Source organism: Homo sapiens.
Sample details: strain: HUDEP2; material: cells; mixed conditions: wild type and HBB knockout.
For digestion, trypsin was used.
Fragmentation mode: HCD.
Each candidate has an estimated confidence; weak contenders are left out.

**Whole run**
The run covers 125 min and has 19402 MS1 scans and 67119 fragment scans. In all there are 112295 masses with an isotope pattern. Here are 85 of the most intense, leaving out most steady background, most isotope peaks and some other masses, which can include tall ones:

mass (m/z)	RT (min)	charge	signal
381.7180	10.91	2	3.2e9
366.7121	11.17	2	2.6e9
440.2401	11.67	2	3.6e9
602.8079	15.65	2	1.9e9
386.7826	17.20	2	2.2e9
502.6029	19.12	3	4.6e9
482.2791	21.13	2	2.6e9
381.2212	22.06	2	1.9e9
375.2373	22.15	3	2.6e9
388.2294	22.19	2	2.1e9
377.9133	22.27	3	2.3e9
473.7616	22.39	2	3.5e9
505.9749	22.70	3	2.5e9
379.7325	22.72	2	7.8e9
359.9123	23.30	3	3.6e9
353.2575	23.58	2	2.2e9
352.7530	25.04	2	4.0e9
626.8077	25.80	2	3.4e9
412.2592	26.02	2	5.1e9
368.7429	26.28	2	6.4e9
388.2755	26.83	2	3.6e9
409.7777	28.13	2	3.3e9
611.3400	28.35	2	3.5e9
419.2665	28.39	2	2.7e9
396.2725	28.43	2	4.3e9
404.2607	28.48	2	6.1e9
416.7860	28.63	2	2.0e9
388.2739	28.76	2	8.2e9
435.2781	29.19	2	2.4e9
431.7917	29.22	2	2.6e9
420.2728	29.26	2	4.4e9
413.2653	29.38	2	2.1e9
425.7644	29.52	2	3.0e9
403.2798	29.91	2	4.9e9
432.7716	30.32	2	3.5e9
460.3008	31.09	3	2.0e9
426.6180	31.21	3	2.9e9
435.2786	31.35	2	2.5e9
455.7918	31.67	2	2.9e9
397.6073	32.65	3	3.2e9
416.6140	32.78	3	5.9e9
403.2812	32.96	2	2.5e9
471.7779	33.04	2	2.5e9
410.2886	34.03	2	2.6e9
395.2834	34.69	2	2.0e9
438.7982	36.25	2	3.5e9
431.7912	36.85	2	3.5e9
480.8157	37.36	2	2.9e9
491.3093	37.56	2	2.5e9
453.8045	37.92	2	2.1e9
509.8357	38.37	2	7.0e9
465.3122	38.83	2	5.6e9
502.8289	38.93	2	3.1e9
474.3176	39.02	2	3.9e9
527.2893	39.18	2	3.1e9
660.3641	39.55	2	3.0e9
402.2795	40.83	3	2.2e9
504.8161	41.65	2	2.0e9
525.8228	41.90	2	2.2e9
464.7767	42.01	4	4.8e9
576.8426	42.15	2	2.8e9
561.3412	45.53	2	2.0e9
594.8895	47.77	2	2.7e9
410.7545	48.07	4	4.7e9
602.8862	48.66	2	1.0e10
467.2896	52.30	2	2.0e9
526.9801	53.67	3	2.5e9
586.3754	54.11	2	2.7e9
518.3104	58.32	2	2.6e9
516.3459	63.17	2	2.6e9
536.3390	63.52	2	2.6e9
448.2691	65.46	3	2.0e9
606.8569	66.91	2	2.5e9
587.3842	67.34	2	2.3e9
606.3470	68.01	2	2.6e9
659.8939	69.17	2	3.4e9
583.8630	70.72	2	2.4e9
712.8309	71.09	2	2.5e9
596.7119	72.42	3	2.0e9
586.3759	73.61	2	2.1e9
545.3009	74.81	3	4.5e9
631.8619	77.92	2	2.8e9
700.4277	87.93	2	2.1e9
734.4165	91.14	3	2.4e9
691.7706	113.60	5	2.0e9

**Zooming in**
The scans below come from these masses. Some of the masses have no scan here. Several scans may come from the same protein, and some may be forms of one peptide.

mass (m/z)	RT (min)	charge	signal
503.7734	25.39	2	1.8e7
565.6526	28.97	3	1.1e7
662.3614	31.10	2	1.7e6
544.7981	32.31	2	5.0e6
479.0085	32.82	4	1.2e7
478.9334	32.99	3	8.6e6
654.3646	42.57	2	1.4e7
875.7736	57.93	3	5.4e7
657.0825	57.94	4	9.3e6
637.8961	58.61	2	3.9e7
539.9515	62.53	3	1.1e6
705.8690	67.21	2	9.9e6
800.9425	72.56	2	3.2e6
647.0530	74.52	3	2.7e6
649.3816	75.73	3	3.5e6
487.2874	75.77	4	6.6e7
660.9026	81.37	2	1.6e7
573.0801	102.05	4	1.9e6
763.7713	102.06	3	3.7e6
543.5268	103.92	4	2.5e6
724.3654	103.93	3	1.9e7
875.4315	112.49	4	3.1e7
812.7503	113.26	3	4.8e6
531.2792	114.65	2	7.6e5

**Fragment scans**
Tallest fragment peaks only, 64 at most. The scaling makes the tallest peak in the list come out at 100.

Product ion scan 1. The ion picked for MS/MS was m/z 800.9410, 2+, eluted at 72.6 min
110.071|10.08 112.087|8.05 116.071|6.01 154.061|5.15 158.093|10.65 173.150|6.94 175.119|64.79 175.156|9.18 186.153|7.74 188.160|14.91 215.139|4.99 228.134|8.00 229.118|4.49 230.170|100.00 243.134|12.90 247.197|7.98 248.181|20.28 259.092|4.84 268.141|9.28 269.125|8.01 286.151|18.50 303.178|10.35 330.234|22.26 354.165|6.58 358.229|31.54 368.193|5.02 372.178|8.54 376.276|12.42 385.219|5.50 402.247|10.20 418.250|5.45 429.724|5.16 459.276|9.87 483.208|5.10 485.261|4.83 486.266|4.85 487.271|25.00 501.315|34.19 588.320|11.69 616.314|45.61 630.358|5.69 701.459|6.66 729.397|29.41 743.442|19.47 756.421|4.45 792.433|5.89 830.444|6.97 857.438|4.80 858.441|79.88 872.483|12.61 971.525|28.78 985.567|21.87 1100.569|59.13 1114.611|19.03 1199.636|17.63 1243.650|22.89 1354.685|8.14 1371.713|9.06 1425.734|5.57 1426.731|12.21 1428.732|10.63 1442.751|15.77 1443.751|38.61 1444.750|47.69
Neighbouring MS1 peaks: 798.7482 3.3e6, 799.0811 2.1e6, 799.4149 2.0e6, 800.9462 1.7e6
Peptide: [TMT6plex]-QEEIEIEVVQR, 99%
Source protein: Flotillin-2 (FLOT2, Q14254)
Peak annotations:
imm(R-NH3) 112.087
y1-NH3 158.093
y1 175.119
internal EI-CO 215.139
internal VQ 228.134
internal EV 229.118
tag ion 230.170
internal EI 243.134
internal EE 259.092
y2-NH3 286.151
y2 303.178
a1 330.234
internal EEI-H2O 354.165
b1 358.229
internal EEI 372.178
y3-NH3 385.219
y3 402.247
a2 459.276
internal EIEI 485.261
b2 487.271
y4 501.315
a3 588.320
b3 616.314
y5 630.358
b4 729.397
y6 743.442
precursor-NH3 2+ 792.433
a5 830.444
b5 858.441
y7 872.483
b6 971.525
y8 985.567
b7 1100.569
y9 1114.611
b8 1199.636
y10 1243.650

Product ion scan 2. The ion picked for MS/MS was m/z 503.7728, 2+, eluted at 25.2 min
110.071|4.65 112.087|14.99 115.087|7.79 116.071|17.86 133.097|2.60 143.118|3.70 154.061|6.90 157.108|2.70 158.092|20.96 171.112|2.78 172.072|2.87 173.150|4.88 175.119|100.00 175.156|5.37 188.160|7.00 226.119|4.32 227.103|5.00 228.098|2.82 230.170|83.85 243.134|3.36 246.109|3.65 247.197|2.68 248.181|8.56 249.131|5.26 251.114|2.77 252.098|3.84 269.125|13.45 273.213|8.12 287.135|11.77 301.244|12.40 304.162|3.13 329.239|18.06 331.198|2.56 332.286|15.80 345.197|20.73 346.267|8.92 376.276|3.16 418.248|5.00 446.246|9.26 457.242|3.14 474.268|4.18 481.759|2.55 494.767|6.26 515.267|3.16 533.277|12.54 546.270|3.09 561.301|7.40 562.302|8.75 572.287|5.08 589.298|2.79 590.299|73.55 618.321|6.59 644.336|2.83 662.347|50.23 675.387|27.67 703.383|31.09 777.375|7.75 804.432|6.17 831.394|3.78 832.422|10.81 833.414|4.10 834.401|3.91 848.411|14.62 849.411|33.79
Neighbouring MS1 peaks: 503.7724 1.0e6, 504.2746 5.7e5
Peptide: [TMT6plex]-DTSGLER, 99%
Source protein: Pinin (PNN, Q9H307)
Peak annotations:
imm(R-NH3) 112.087
internal GL-CO 143.118
y1-H2O 157.108
y1-NH3 158.092
internal GL 171.112
y1 175.119
internal TSG-H2O 228.098
tag ion 230.170
internal LE 243.134
internal TSG 246.109
y2-NH3 287.135
y2 304.162
b1 345.197
a2 418.248
b2 446.246
y4-NH3 457.242
y4 474.268
precursor-H2O 2+ 494.767
b3-H2O 515.267
b3 533.277
y5 561.301
a4 562.302
b4-H2O 572.287
b4 590.299
y6-H2O 644.336
y6 662.347
a5 675.387
b5 703.383
a6 804.432
b6 832.422

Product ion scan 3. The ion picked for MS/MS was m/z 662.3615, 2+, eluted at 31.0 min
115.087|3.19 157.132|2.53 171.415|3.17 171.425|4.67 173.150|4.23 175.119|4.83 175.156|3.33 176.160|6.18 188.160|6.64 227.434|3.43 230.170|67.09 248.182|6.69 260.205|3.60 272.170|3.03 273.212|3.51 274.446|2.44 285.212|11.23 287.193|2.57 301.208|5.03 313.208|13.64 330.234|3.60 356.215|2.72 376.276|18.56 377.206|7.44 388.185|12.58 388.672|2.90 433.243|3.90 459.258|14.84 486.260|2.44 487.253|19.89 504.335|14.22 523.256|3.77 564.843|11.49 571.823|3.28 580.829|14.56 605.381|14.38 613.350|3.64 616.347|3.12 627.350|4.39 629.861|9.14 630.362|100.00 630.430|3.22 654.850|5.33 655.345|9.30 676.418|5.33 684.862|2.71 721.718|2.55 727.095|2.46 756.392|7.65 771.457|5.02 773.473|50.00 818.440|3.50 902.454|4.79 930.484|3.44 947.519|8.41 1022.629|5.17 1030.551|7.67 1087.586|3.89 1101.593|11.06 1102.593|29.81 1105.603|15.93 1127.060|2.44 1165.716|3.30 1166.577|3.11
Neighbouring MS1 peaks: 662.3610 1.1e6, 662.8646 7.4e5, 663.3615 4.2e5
Peptide: [+229.1629]-M[+15.9949]C[+71.0371]PATQK[+229.1629], 90%
Source protein: Pinin (PNN, Q9H307)
Peak annotations:
tag ion 230.170
y1 376.276
b1 377.206
b2-CH4SO 487.253
y2 504.335
a2 523.256
y3 605.381
precursor-CH4SO 2+ 630.362
b4-CH4SO 655.345
y4 676.418
b5-CH4SO 756.392
y5 773.473
y6 947.519

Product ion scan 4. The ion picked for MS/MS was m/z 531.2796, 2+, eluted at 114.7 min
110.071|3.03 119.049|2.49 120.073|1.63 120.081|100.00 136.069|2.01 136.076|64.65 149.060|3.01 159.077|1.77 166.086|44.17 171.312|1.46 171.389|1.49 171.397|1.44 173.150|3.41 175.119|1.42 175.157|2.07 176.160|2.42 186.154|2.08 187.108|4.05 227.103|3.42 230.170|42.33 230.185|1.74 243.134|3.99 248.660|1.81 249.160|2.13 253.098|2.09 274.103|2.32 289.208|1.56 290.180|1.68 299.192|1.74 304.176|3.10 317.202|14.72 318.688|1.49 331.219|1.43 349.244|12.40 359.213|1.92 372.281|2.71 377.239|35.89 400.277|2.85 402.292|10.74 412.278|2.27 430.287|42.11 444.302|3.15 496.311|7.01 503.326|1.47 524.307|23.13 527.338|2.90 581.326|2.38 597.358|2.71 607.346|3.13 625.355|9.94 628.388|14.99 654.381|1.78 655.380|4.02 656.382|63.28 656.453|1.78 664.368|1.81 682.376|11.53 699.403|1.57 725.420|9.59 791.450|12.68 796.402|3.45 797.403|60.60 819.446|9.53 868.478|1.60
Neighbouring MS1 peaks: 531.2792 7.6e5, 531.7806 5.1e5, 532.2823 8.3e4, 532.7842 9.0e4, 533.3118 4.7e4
Peptide: [TMT6plex]-FFTGDVF, 98%
Source protein: SUMO-activating enzyme subunit 1 (SAE1, Q9UBE0)
Peak annotations:
imm(F) 120.081
internal TG 159.077
y1 166.086
tag ion 230.170
internal TGD 274.103
a1 349.244
b1 377.239
a2 496.311
b2 524.307
a3 597.358
b3-H2O 607.346
b3 625.355
a4 654.381
b4-H2O 664.368
b4 682.376
b5 797.403

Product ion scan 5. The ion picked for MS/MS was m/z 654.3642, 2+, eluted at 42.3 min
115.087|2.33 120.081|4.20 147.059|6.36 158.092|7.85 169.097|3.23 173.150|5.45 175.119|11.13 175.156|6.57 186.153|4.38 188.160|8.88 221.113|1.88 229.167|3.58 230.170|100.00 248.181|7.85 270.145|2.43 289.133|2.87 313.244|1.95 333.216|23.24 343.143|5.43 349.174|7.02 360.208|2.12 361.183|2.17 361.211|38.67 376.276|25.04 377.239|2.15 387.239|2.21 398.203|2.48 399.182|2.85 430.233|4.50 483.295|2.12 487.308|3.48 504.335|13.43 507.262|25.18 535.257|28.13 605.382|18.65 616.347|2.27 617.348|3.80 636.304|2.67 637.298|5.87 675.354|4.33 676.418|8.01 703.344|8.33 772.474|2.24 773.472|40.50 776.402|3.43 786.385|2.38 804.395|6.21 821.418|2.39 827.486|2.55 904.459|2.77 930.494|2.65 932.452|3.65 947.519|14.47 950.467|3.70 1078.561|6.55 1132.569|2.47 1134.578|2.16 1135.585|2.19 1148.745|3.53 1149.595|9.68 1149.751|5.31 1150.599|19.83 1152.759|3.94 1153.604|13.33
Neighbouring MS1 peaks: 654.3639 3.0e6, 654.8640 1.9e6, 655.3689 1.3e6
Compared with scan 3, the neutral mass is about 15.99 Da lighter. Shared peaks include that scan's y1, y2, y3, y4, y5 and y6. Moved by the same mass: that scan's b1 to 361.211.
Peptide: [+229.1629]-MC[+71.0371]PATQK[+229.1629], 90%
Source protein: Pinin (PNN, Q9H307)
Peak annotations:
internal PA 169.097
tag ion 230.170
internal PAT 270.145
a1 333.216
internal C[+71.0371]PA 343.143
b1 361.211
y1 376.276
y5 2+ 387.239
internal PATQ 398.203
y2-NH3 487.308
y2 504.335
a2 507.262
b2 535.257
y3 605.382
a4 675.354
y4 676.418
b4 703.344
y5 773.472
a5 776.402
b5-H2O 786.385
b5 804.395
a6 904.459
y6-NH3 930.494
b6 932.452
y6 947.519

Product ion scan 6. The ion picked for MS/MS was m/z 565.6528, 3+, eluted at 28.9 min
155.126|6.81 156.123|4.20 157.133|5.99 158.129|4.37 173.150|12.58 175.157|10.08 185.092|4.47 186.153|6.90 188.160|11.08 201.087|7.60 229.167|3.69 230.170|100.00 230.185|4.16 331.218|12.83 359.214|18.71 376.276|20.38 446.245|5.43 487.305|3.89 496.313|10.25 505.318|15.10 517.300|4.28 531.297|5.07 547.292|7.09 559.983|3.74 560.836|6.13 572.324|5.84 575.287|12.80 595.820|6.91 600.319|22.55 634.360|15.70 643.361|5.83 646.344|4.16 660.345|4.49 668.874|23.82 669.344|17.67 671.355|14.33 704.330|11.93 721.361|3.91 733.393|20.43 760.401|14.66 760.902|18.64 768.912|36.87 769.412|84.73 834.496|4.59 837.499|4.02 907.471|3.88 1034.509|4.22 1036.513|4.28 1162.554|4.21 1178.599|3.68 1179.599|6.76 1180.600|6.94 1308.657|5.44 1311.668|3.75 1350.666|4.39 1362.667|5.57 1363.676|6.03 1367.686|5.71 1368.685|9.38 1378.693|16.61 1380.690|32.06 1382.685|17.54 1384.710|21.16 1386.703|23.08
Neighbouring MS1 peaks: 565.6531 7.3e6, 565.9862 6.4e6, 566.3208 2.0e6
Peptide: [TMT6plex]-ESEEK[TMT6plex]EEK[TMT6plex], 99%
Source protein: Pinin (PNN, Q9H307)
Peak annotations:
tag ion 230.170
a1 331.218
b1 359.214
y1 376.276
b2 446.245
y2-H2O 487.305
y4 2+ 496.313
y2 505.318
b5 2+ 531.297
a3 547.292
precursor-NH3 3+ 559.983
y5 2+ 560.836
b3 575.287
b6 2+ 595.820
y3 634.360
b7 2+ 660.345
y7 2+ 668.874
b4 704.330

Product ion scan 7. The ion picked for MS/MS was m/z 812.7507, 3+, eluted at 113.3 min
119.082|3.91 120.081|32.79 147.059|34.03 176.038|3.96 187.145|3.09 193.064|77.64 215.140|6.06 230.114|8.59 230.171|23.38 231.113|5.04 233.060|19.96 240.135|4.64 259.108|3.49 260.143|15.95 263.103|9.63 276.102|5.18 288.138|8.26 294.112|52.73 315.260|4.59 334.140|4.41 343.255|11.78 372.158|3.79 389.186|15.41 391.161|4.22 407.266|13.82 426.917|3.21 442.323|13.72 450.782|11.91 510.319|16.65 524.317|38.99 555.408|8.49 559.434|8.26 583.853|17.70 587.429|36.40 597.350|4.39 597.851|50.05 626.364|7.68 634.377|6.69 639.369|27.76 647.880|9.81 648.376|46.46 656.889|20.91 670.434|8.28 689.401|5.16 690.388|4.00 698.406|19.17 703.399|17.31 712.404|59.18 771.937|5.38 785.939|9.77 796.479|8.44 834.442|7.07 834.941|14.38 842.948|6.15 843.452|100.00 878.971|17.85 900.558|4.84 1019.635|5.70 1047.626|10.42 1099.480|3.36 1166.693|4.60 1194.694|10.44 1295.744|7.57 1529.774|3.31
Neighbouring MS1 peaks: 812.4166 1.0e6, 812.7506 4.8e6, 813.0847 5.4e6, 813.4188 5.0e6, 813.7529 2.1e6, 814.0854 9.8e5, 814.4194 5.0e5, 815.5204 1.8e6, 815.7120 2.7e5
Peptide: [+229.1629]-K[+229.1629]PESFFTQFDAVC[+71.0371]LTC[+71.0371], 90%
Source protein: SUMO-activating enzyme subunit 1 (SAE1, Q9UBE0)
Peak annotations:
imm(F) 120.081
internal LT-CO 187.145
y1 193.064
internal LT 215.140
internal TQ 230.114
tag ion 230.171
internal C[+71.0371]L-CO 260.143
internal FD 263.103
y2-H2O 276.102
internal C[+71.0371]L 288.138
y2 294.112
internal FDA 334.140
y3-H2O 389.186
internal QFD 391.161
b3 2+ 407.266
b4 2+ 450.782
b5 2+ 524.317
a1 559.434
b1 587.429
b6 2+ 597.851
b7-H2O 2+ 639.369
b7 2+ 648.376
b8-H2O 2+ 703.399
b8 2+ 712.404
b9 2+ 785.939
b10-H2O 2+ 834.442
b10-NH3 2+ 834.941
b10 2+ 843.452
b11 2+ 878.971
b4 900.558
a5 1019.635
b5 1047.626
a6 1166.693
b6 1194.694
b7 1295.744

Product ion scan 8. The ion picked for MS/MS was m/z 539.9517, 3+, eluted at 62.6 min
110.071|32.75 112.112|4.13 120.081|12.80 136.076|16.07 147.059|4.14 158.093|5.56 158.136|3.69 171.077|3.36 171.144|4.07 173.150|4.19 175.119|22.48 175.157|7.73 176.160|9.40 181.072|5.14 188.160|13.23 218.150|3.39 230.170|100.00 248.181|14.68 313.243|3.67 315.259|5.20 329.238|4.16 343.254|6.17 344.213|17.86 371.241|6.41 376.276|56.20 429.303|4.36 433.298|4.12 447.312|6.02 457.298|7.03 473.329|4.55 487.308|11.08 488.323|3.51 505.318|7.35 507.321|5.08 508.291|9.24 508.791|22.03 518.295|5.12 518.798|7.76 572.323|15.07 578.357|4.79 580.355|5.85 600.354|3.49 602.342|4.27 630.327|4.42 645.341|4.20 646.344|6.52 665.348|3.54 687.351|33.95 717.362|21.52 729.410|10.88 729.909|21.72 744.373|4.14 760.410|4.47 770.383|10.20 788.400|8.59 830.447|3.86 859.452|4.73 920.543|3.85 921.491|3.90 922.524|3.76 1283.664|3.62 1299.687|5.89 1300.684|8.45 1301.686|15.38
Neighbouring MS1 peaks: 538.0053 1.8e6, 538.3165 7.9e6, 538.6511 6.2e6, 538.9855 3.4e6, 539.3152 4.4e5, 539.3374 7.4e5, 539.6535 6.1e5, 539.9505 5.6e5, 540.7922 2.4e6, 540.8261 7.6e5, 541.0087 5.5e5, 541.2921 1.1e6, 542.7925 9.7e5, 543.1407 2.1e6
Peptide: [TMT6plex]-NLDDTIDD[Dehydrated]EK[TMT6plex], 80%; else [TMT6plex]-NLDDTID[Dehydrated]DEK[TMT6plex], 10%
Source protein: Polyadenylate-binding protein 4 (PABPC4, Q13310) (or a close relative)
Peak annotations under the best match:
tag ion 230.170
b1 344.213
y1 376.276
a2 429.303
b2 457.298
y2-H2O 487.308
y2 505.318
b3 572.323
b4 687.351
y4 717.362
a5 760.410
b5-H2O 770.383
b5 788.400
y5 830.447

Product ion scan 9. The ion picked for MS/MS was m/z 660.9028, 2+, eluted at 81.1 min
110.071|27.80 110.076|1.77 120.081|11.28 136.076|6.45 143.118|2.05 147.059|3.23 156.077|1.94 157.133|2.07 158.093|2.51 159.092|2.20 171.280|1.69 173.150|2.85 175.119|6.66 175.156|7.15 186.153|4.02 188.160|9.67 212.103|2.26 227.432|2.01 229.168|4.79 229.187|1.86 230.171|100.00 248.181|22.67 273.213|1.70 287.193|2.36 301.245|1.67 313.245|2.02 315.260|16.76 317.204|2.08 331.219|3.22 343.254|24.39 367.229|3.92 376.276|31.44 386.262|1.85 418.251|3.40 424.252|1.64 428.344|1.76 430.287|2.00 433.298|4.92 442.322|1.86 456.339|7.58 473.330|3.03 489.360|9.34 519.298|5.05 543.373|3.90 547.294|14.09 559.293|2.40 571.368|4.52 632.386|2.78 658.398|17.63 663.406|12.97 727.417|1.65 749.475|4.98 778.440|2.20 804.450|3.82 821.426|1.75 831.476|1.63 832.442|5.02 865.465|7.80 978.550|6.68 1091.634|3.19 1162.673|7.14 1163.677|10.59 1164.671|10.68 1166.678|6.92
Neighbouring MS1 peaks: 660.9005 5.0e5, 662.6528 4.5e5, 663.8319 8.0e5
Peptide: [+229.1629]-LLSDC[+71.0371]LK[+229.1629], 90%
Source protein: Serine/threonine-protein kinase A-Raf (ARAF, P10398)
Peak annotations:
tag ion 230.171
a1 315.260
b1 343.254
y1 376.276
a2 428.344
b2 456.339
y2 489.360
b3 543.373
b4 658.398
y3 663.406
y4 778.440
a5 804.450
b5 832.442
y5 865.465
y6 978.550

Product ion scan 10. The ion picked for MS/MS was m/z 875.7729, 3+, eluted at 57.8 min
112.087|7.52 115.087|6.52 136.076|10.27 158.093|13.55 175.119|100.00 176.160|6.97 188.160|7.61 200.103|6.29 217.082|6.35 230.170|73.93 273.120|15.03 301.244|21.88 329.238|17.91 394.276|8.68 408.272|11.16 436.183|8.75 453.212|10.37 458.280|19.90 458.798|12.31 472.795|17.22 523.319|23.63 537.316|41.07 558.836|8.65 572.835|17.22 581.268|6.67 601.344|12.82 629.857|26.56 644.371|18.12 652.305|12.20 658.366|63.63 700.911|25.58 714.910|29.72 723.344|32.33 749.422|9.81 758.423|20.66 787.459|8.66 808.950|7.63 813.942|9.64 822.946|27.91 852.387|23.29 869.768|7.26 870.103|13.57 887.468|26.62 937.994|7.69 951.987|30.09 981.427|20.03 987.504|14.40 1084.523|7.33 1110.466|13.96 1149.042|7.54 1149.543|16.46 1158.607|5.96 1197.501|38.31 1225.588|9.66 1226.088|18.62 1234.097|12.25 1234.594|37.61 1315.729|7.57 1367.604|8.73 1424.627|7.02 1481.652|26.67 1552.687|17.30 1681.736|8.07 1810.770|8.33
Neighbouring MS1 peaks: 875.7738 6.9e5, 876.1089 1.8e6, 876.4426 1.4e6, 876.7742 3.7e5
Peptide: [TMT6plex]-VEK[TMT6plex]EEAGGGISEEEAAQYDR, 99%
Source protein: SUMO-activating enzyme subunit 1 (SAE1, Q9UBE0)
Peak annotations:
imm(R-NH3) 112.087
imm(Y) 136.076
y1-NH3 158.093
y1 175.119
internal AQ 200.103
internal SE 217.082
tag ion 230.170
y2-NH3 273.120
a1 301.244
b1 329.238
b3 2+ 408.272
y3-NH3 436.183
y3 453.212
b2 458.280
b4 2+ 472.795
b5 2+ 537.316
b6 2+ 572.835
y4 581.268
b7 2+ 601.344
b8 2+ 629.857
y5 652.305
b9 2+ 658.366
b10 2+ 714.910
y6 723.344
b11-H2O 2+ 749.422
b11 2+ 758.423
b12-H2O 2+ 813.942
b12 2+ 822.946
y7 852.387
precursor-H2O 3+ 869.768
precursor-NH3 3+ 870.103
b13 2+ 887.468
b14 2+ 951.987
y8 981.427
b15 2+ 987.504
y18 2+ 1084.523
y9 1110.466
y19 2+ 1149.042
y19 2+ isotope 1149.543
y10 1197.501
b9 1315.729
y12 1367.604
y13 1424.627
y14 1481.652
y15 1552.687
y16 1681.736
y17 1810.770

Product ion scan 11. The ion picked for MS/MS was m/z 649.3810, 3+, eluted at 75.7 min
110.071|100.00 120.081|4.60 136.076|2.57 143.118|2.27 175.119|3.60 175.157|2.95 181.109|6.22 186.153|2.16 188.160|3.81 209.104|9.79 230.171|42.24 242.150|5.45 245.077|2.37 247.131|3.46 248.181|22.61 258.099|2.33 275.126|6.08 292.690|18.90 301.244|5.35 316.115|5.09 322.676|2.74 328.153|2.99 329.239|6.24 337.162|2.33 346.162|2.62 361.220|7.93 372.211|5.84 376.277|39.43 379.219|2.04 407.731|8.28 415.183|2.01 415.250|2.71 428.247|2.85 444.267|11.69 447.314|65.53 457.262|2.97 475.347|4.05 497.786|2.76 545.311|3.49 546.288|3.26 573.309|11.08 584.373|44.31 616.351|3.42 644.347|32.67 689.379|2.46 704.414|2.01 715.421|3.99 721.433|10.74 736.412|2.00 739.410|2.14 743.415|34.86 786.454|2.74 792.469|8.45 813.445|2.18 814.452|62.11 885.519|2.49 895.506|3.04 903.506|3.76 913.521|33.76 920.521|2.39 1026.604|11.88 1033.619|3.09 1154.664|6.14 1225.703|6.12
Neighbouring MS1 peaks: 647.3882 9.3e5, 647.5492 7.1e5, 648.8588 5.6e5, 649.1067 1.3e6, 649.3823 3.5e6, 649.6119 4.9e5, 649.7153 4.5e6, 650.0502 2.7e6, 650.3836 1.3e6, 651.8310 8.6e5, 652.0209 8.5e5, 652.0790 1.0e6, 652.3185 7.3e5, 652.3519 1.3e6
Peptide: [TMT6plex]-VDEAVAVLQAHHAK[TMT6plex], 99%
Source protein: Polyadenylate-binding protein 4 (PABPC4, Q13310)
Peak annotations:
imm(H) 110.071
internal AH-CO 181.109
internal AH 209.104
tag ion 230.171
internal LQ 242.150
internal DE 245.077
internal HH-CO 247.131
internal HH 275.126
y3 2+ 292.690
a1 301.244
internal DEA 316.115
b1 329.239
internal QAH 337.162
internal AHH 346.162
y4 2+ 361.220
y1 376.277
internal DEAV 415.183
b2 444.267
y2 447.314
a3 545.311
b3 573.309
y3 584.373
a4 616.351
b4 644.347
a5 715.421
y4 721.433
b5 743.415
a6 786.454
y5 792.469
b6 814.452
b7-H2O 895.506
y6-NH3 903.506
b7 913.521
y6 920.521
b8 1026.604
y7 1033.619
b9 1154.664
b10 1225.703

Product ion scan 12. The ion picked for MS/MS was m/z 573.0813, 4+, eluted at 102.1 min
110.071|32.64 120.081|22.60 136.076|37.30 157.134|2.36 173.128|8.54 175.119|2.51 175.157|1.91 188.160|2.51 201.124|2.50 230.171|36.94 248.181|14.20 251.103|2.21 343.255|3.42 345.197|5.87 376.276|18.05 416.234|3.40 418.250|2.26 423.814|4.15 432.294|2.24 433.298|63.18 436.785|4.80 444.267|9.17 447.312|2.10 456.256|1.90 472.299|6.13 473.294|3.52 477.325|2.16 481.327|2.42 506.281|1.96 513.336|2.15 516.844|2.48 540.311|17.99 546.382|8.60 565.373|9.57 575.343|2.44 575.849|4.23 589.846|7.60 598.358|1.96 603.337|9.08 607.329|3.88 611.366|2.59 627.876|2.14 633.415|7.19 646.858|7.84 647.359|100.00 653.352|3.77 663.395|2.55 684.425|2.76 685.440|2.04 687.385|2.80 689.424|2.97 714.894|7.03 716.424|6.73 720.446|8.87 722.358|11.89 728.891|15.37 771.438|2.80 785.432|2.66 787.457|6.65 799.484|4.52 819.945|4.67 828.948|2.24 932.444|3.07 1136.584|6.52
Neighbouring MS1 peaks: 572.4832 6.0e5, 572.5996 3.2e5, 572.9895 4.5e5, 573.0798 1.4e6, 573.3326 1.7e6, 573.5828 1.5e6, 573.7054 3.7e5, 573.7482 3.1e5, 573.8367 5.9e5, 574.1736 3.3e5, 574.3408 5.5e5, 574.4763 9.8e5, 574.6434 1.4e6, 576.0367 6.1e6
Peptide: [TMT6plex]-DVYDK[TMT6plex]VDYLSSLGK[TMT6plex], 99%
Source protein: Flotillin-2 (FLOT2, Q14254)
Peak annotations:
imm(Y) 136.076
internal LS-CO 173.128
internal LS 201.124
tag ion 230.171
b1 345.197
y1 376.276
y2 433.298
b2 444.267
internal DK[TMT6plex] 473.294
b5 2+ 540.311
y3 546.382
b6 2+ 589.846
b3 607.329
y4 633.415
b7 2+ 647.359
internal DK[TMT6plex]VD 687.385
y5 720.446
b4 722.358
b8 2+ 728.891
b9 2+ 785.432
b10-H2O 2+ 819.945
b10 2+ 828.948

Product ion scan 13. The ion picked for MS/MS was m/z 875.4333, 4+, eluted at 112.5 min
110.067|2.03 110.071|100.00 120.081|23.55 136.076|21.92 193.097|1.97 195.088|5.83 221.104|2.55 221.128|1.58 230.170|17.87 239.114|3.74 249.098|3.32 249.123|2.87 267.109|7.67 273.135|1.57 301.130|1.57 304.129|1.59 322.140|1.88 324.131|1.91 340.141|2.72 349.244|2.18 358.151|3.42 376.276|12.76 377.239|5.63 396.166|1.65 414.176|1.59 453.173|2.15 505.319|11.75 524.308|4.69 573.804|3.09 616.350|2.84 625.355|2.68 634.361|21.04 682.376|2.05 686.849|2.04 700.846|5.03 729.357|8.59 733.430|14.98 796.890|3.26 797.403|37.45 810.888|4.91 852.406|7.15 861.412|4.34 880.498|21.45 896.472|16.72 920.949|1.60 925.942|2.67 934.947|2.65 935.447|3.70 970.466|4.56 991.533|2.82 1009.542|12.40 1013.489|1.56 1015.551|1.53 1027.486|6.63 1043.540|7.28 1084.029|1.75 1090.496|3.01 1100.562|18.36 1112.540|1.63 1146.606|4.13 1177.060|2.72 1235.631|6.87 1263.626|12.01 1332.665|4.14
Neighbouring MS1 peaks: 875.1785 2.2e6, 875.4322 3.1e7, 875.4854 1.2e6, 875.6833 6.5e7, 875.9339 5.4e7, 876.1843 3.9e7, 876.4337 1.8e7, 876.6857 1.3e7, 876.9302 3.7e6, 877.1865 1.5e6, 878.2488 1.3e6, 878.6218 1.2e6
Against scan 4, this peptide measures about 2437.16 Da heavier. Shared peaks include that scan's b1, b2, b3, b4 and b5.
Peptide: [TMT6plex]-FFTGDVFGYHGYTFANLGEHEFVEEK[TMT6plex], 99%
Source protein: SUMO-activating enzyme subunit 1 (SAE1, Q9UBE0)
Peak annotations:
imm(H) 110.071
imm(F) 120.081
imm(Y) 136.076
internal HG 195.088
internal FT-CO 221.128
tag ion 230.170
internal EH-CO 239.114
internal EH-H2O 249.098
internal FT 249.123
internal EH 267.109
internal YH-CO 273.135
internal YH 301.130
internal GYT-H2O 304.129
internal GYT 322.140
internal GEH 324.131
a1 349.244
internal GYH 358.151
y1 376.276
b1 377.239
internal HEF-H2O 396.166
internal HEF 414.176
internal GEHE 453.173
y2 505.319
b2 524.308
y7 2+ 573.804
y3-H2O 616.350
b3 625.355
y3 634.361
b4 682.376
b10 2+ 700.846
b11 2+ 729.357
y4 733.430
b5 797.403
b12 2+ 810.888
b13-H2O 2+ 852.406
b13 2+ 861.412
y5 880.498
b6 896.472
b14-H2O 2+ 925.942
b14 2+ 934.947
b14 2+ isotope 935.447
b15 2+ 970.466
y6-H2O 991.533
y6 1009.542
a7 1015.551
b16 2+ 1027.486
b7 1043.540
b17 2+ 1084.029
b8 1100.562
b18 2+ 1112.540
y7 1146.606
b19 2+ 1177.060
a9 1235.631
b9 1263.626
y9 1332.665

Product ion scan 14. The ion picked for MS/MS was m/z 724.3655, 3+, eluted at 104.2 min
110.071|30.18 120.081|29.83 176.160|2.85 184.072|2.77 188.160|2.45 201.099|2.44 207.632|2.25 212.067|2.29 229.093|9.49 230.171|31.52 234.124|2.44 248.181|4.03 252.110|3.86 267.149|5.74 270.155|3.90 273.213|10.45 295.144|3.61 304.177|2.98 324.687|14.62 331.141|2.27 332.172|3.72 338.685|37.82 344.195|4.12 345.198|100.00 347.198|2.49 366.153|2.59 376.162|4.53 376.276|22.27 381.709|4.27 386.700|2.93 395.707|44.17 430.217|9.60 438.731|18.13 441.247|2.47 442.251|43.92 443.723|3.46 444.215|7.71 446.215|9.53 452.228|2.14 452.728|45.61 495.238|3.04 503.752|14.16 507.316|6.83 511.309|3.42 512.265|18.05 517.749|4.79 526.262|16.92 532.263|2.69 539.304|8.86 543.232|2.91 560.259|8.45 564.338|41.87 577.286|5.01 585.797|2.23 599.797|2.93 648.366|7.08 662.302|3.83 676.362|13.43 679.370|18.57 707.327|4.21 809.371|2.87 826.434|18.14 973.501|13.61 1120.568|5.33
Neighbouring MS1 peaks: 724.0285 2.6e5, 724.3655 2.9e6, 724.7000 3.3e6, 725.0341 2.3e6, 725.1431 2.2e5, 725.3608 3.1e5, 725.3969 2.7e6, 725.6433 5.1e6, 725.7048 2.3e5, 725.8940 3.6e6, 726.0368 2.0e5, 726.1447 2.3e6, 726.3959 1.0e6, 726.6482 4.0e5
Peptide: [TMT6plex]-DPPHNNFFFFDGMK[TMT6plex], 99%
Source protein: SUMO-activating enzyme subunit 1 (SAE1, Q9UBE0)
Peak annotations:
imm(H) 110.071
imm(F) 120.081
internal NN-CO 201.099
internal NN 229.093
tag ion 230.171
internal HN 252.110
internal FF-CO 267.149
internal FF 295.144
internal PPH 332.172
b4 2+ 338.685
b1 345.198
internal HNN 366.153
internal NNF 376.162
y1 376.276
b5-H2O 2+ 386.700
b5 2+ 395.707
b2 442.251
b6-H2O 2+ 443.723
b6-NH3 2+ 444.215
internal PPHN 446.215
b6 2+ 452.728
y2 507.316
a3 511.309
b7-NH3 2+ 517.749
b7 2+ 526.262
b3 539.304
internal PPHNN 560.259
y3 564.338
y12 3+ 577.286
b8 2+ 599.797
a4 648.366
b4 676.362
y4 679.370
internal PPHNNF 707.327
y5 826.434
y6 973.501
y7 1120.568

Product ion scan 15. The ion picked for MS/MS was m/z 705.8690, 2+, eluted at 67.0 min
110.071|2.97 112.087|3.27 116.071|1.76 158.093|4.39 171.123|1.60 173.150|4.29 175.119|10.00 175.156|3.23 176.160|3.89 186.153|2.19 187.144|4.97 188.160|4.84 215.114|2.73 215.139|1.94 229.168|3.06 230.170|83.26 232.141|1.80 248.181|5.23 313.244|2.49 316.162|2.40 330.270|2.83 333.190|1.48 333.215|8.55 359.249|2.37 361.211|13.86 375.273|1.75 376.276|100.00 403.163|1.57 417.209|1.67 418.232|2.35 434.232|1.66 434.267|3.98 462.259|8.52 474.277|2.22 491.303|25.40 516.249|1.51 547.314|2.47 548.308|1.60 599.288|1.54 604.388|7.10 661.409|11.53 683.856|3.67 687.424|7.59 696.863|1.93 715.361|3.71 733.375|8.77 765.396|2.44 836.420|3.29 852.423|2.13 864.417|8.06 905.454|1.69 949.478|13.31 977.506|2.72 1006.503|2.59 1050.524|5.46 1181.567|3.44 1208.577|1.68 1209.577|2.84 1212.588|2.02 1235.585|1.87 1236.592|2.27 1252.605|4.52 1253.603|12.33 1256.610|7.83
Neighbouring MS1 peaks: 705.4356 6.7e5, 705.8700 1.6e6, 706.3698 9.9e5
Peptide: [TMT6plex]-MTPSSMLTTGR, 99%
Source protein: Dual specificity protein phosphatase 12 (DUSP12, Q9UNI6)
Peak annotations:
imm(R-NH3) 112.087
y1-NH3 158.093
y1 175.119
y2-NH3 215.114
tag ion 230.170
y2 232.141
y3-NH3 316.162
y3 333.190
a1 333.215
b1 361.211
internal PSSM 403.163
y4-NH3 417.209
y4 434.232
a2 434.267
b2 462.259
internal PSSML 516.249
y5 547.314
precursor-H2O 2+ 696.863
b5-H2O 715.361
b5 733.375
y7 765.396
a6 836.420
y8 852.423
b6 864.417
y9 949.478
b7 977.506
y10 1050.524

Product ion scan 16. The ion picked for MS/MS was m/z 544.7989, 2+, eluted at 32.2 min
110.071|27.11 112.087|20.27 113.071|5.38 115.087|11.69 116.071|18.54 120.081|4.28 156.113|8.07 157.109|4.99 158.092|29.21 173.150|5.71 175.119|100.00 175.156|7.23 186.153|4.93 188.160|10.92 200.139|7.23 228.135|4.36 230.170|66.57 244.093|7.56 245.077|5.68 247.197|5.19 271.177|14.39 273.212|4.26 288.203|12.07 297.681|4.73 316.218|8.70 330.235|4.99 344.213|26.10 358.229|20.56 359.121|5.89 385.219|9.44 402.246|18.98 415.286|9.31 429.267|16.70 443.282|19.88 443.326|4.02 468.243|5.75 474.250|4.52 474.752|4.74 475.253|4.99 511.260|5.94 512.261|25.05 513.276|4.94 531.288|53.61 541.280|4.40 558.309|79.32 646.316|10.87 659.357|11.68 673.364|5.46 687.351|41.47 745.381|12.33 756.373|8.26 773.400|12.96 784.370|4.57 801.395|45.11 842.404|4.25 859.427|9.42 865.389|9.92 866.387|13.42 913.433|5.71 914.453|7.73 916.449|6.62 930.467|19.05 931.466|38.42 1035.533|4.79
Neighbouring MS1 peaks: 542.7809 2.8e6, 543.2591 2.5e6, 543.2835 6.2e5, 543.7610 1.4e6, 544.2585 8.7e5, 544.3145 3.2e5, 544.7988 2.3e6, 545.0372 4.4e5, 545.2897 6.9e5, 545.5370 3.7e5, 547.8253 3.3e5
Peptide: [TMT6plex]-NVDENIR, 99%
Source protein: Pinin (PNN, Q9H307)
Peak annotations:
imm(R-NH3) 112.087
y1-H2O 157.109
y1-NH3 158.092
y1 175.119
internal NI-CO 200.139
internal NI 228.135
tag ion 230.170
internal EN 244.093
internal DE 245.077
y2-NH3 271.177
y2 288.203
a1 316.218
b1 344.213
internal DEN 359.121
y3-NH3 385.219
y3 402.246
a2 415.286
b2 443.282
y4-H2O 513.276
y4 531.288
b3-NH3 541.280
b3 558.309
y5 646.316
a4 659.357
b4 687.351
y6 745.381
a5 773.400
b5-NH3 784.370
b5 801.395

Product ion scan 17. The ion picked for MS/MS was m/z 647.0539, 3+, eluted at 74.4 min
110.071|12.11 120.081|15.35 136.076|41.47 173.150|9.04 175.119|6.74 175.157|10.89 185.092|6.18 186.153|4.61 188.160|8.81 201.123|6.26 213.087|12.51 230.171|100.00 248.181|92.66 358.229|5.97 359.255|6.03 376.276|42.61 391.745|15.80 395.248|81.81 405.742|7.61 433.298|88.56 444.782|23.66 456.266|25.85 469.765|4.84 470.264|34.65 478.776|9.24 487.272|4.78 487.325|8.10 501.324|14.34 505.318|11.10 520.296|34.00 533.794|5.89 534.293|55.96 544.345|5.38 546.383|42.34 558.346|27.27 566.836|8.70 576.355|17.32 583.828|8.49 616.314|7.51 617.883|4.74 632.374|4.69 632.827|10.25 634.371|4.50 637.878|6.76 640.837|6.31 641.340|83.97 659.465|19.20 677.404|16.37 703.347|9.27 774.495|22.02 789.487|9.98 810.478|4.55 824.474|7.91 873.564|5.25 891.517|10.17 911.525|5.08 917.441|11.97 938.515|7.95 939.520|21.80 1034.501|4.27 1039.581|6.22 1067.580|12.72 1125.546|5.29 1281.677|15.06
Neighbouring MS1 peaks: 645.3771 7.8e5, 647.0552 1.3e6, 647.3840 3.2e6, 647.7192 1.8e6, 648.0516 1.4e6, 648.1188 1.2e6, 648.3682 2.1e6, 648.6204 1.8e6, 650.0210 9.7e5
Peptide: [TMT6plex]-SK[TMT6plex]DVINFTAEK[TMT6plex], 99%
Source protein: Molybdopterin synthase catalytic subunit (MOCS2, O96007)
Peak annotations:
imm(F) 120.081
tag ion 230.171
y1 376.276
b3 2+ 395.248
b4 2+ 444.782
y6 2+ 469.765
b5 2+ 501.324
y2 505.318
b6 2+ 558.346
y8-H2O 2+ 566.836
y3 576.355
y4 677.404
b3 789.487
y5 824.474
y6 938.515

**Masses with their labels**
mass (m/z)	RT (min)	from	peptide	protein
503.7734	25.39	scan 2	[TMT6plex]-DTSGLER	PNN
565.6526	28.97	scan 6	[TMT6plex]-ESEEK[TMT6plex]EEK[TMT6plex]	PNN
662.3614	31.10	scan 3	[+229.1629]-M[+15.9949]C[+71.0371]PATQK[+229.1629]	PNN
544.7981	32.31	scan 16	[TMT6plex]-NVDENIR	PNN
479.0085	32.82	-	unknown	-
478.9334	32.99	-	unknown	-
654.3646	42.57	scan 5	[+229.1629]-MC[+71.0371]PATQK[+229.1629]	PNN
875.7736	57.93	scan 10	[TMT6plex]-VEK[TMT6plex]EEAGGGISEEEAAQYDR	SAE1
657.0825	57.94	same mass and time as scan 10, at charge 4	[TMT6plex]-VEK[TMT6plex]EEAGGGISEEEAAQYDR	SAE1
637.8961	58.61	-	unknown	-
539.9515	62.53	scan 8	[TMT6plex]-NLDDTIDD[Dehydrated]EK[TMT6plex] (site uncertain)	PABPC4 (or a close relative)
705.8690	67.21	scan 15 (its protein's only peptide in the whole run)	[TMT6plex]-MTPSSMLTTGR	DUSP12 (rests on one peptide)
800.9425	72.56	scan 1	[TMT6plex]-QEEIEIEVVQR	FLOT2
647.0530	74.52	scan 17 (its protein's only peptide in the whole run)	[TMT6plex]-SK[TMT6plex]DVINFTAEK[TMT6plex]	MOCS2 (rests on one peptide)
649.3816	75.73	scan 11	[TMT6plex]-VDEAVAVLQAHHAK[TMT6plex]	PABPC4
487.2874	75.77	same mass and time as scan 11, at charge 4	[TMT6plex]-VDEAVAVLQAHHAK[TMT6plex]	PABPC4
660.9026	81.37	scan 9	[+229.1629]-LLSDC[+71.0371]LK[+229.1629]	ARAF
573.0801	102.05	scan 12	[TMT6plex]-DVYDK[TMT6plex]VDYLSSLGK[TMT6plex]	FLOT2
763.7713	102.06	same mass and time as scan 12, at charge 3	[TMT6plex]-DVYDK[TMT6plex]VDYLSSLGK[TMT6plex]	FLOT2
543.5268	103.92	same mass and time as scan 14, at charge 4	[TMT6plex]-DPPHNNFFFFDGMK[TMT6plex]	SAE1
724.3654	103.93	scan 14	[TMT6plex]-DPPHNNFFFFDGMK[TMT6plex]	SAE1
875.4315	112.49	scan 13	[TMT6plex]-FFTGDVFGYHGYTFANLGEHEFVEEK[TMT6plex]	SAE1
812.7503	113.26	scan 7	[+229.1629]-K[+229.1629]PESFFTQFDAVC[+71.0371]LTC[+71.0371]	SAE1
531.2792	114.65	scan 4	[TMT6plex]-FFTGDVF	SAE1

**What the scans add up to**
- Scans 1 and 12: 2 peptides of Flotillin-2 (FLOT2, Q14254). These scans cover residues 156-169 and 254-264 of its 428 residues.
- Scans 2, 3, 5, 6 and 16: 4 peptides of Pinin (PNN, Q9H307). These scans cover residues 21-27, 248-254, 457-464 and 656-662 of its 717 residues.
- Scans 4, 7, 10, 13 and 14: 5 peptides of SUMO-activating enzyme subunit 1 (SAE1, Q9UBE0). These scans cover residues 2-21, 118-133, 153-178 and 322-335 of its 346 residues.
- Scans 8 and 11: 2 peptides of Polyadenylate-binding protein 4 (PABPC4, Q13310). These scans cover residues 300-309 and 616-629 of its 644 residues. 1 of the peptides could also come from a close relative.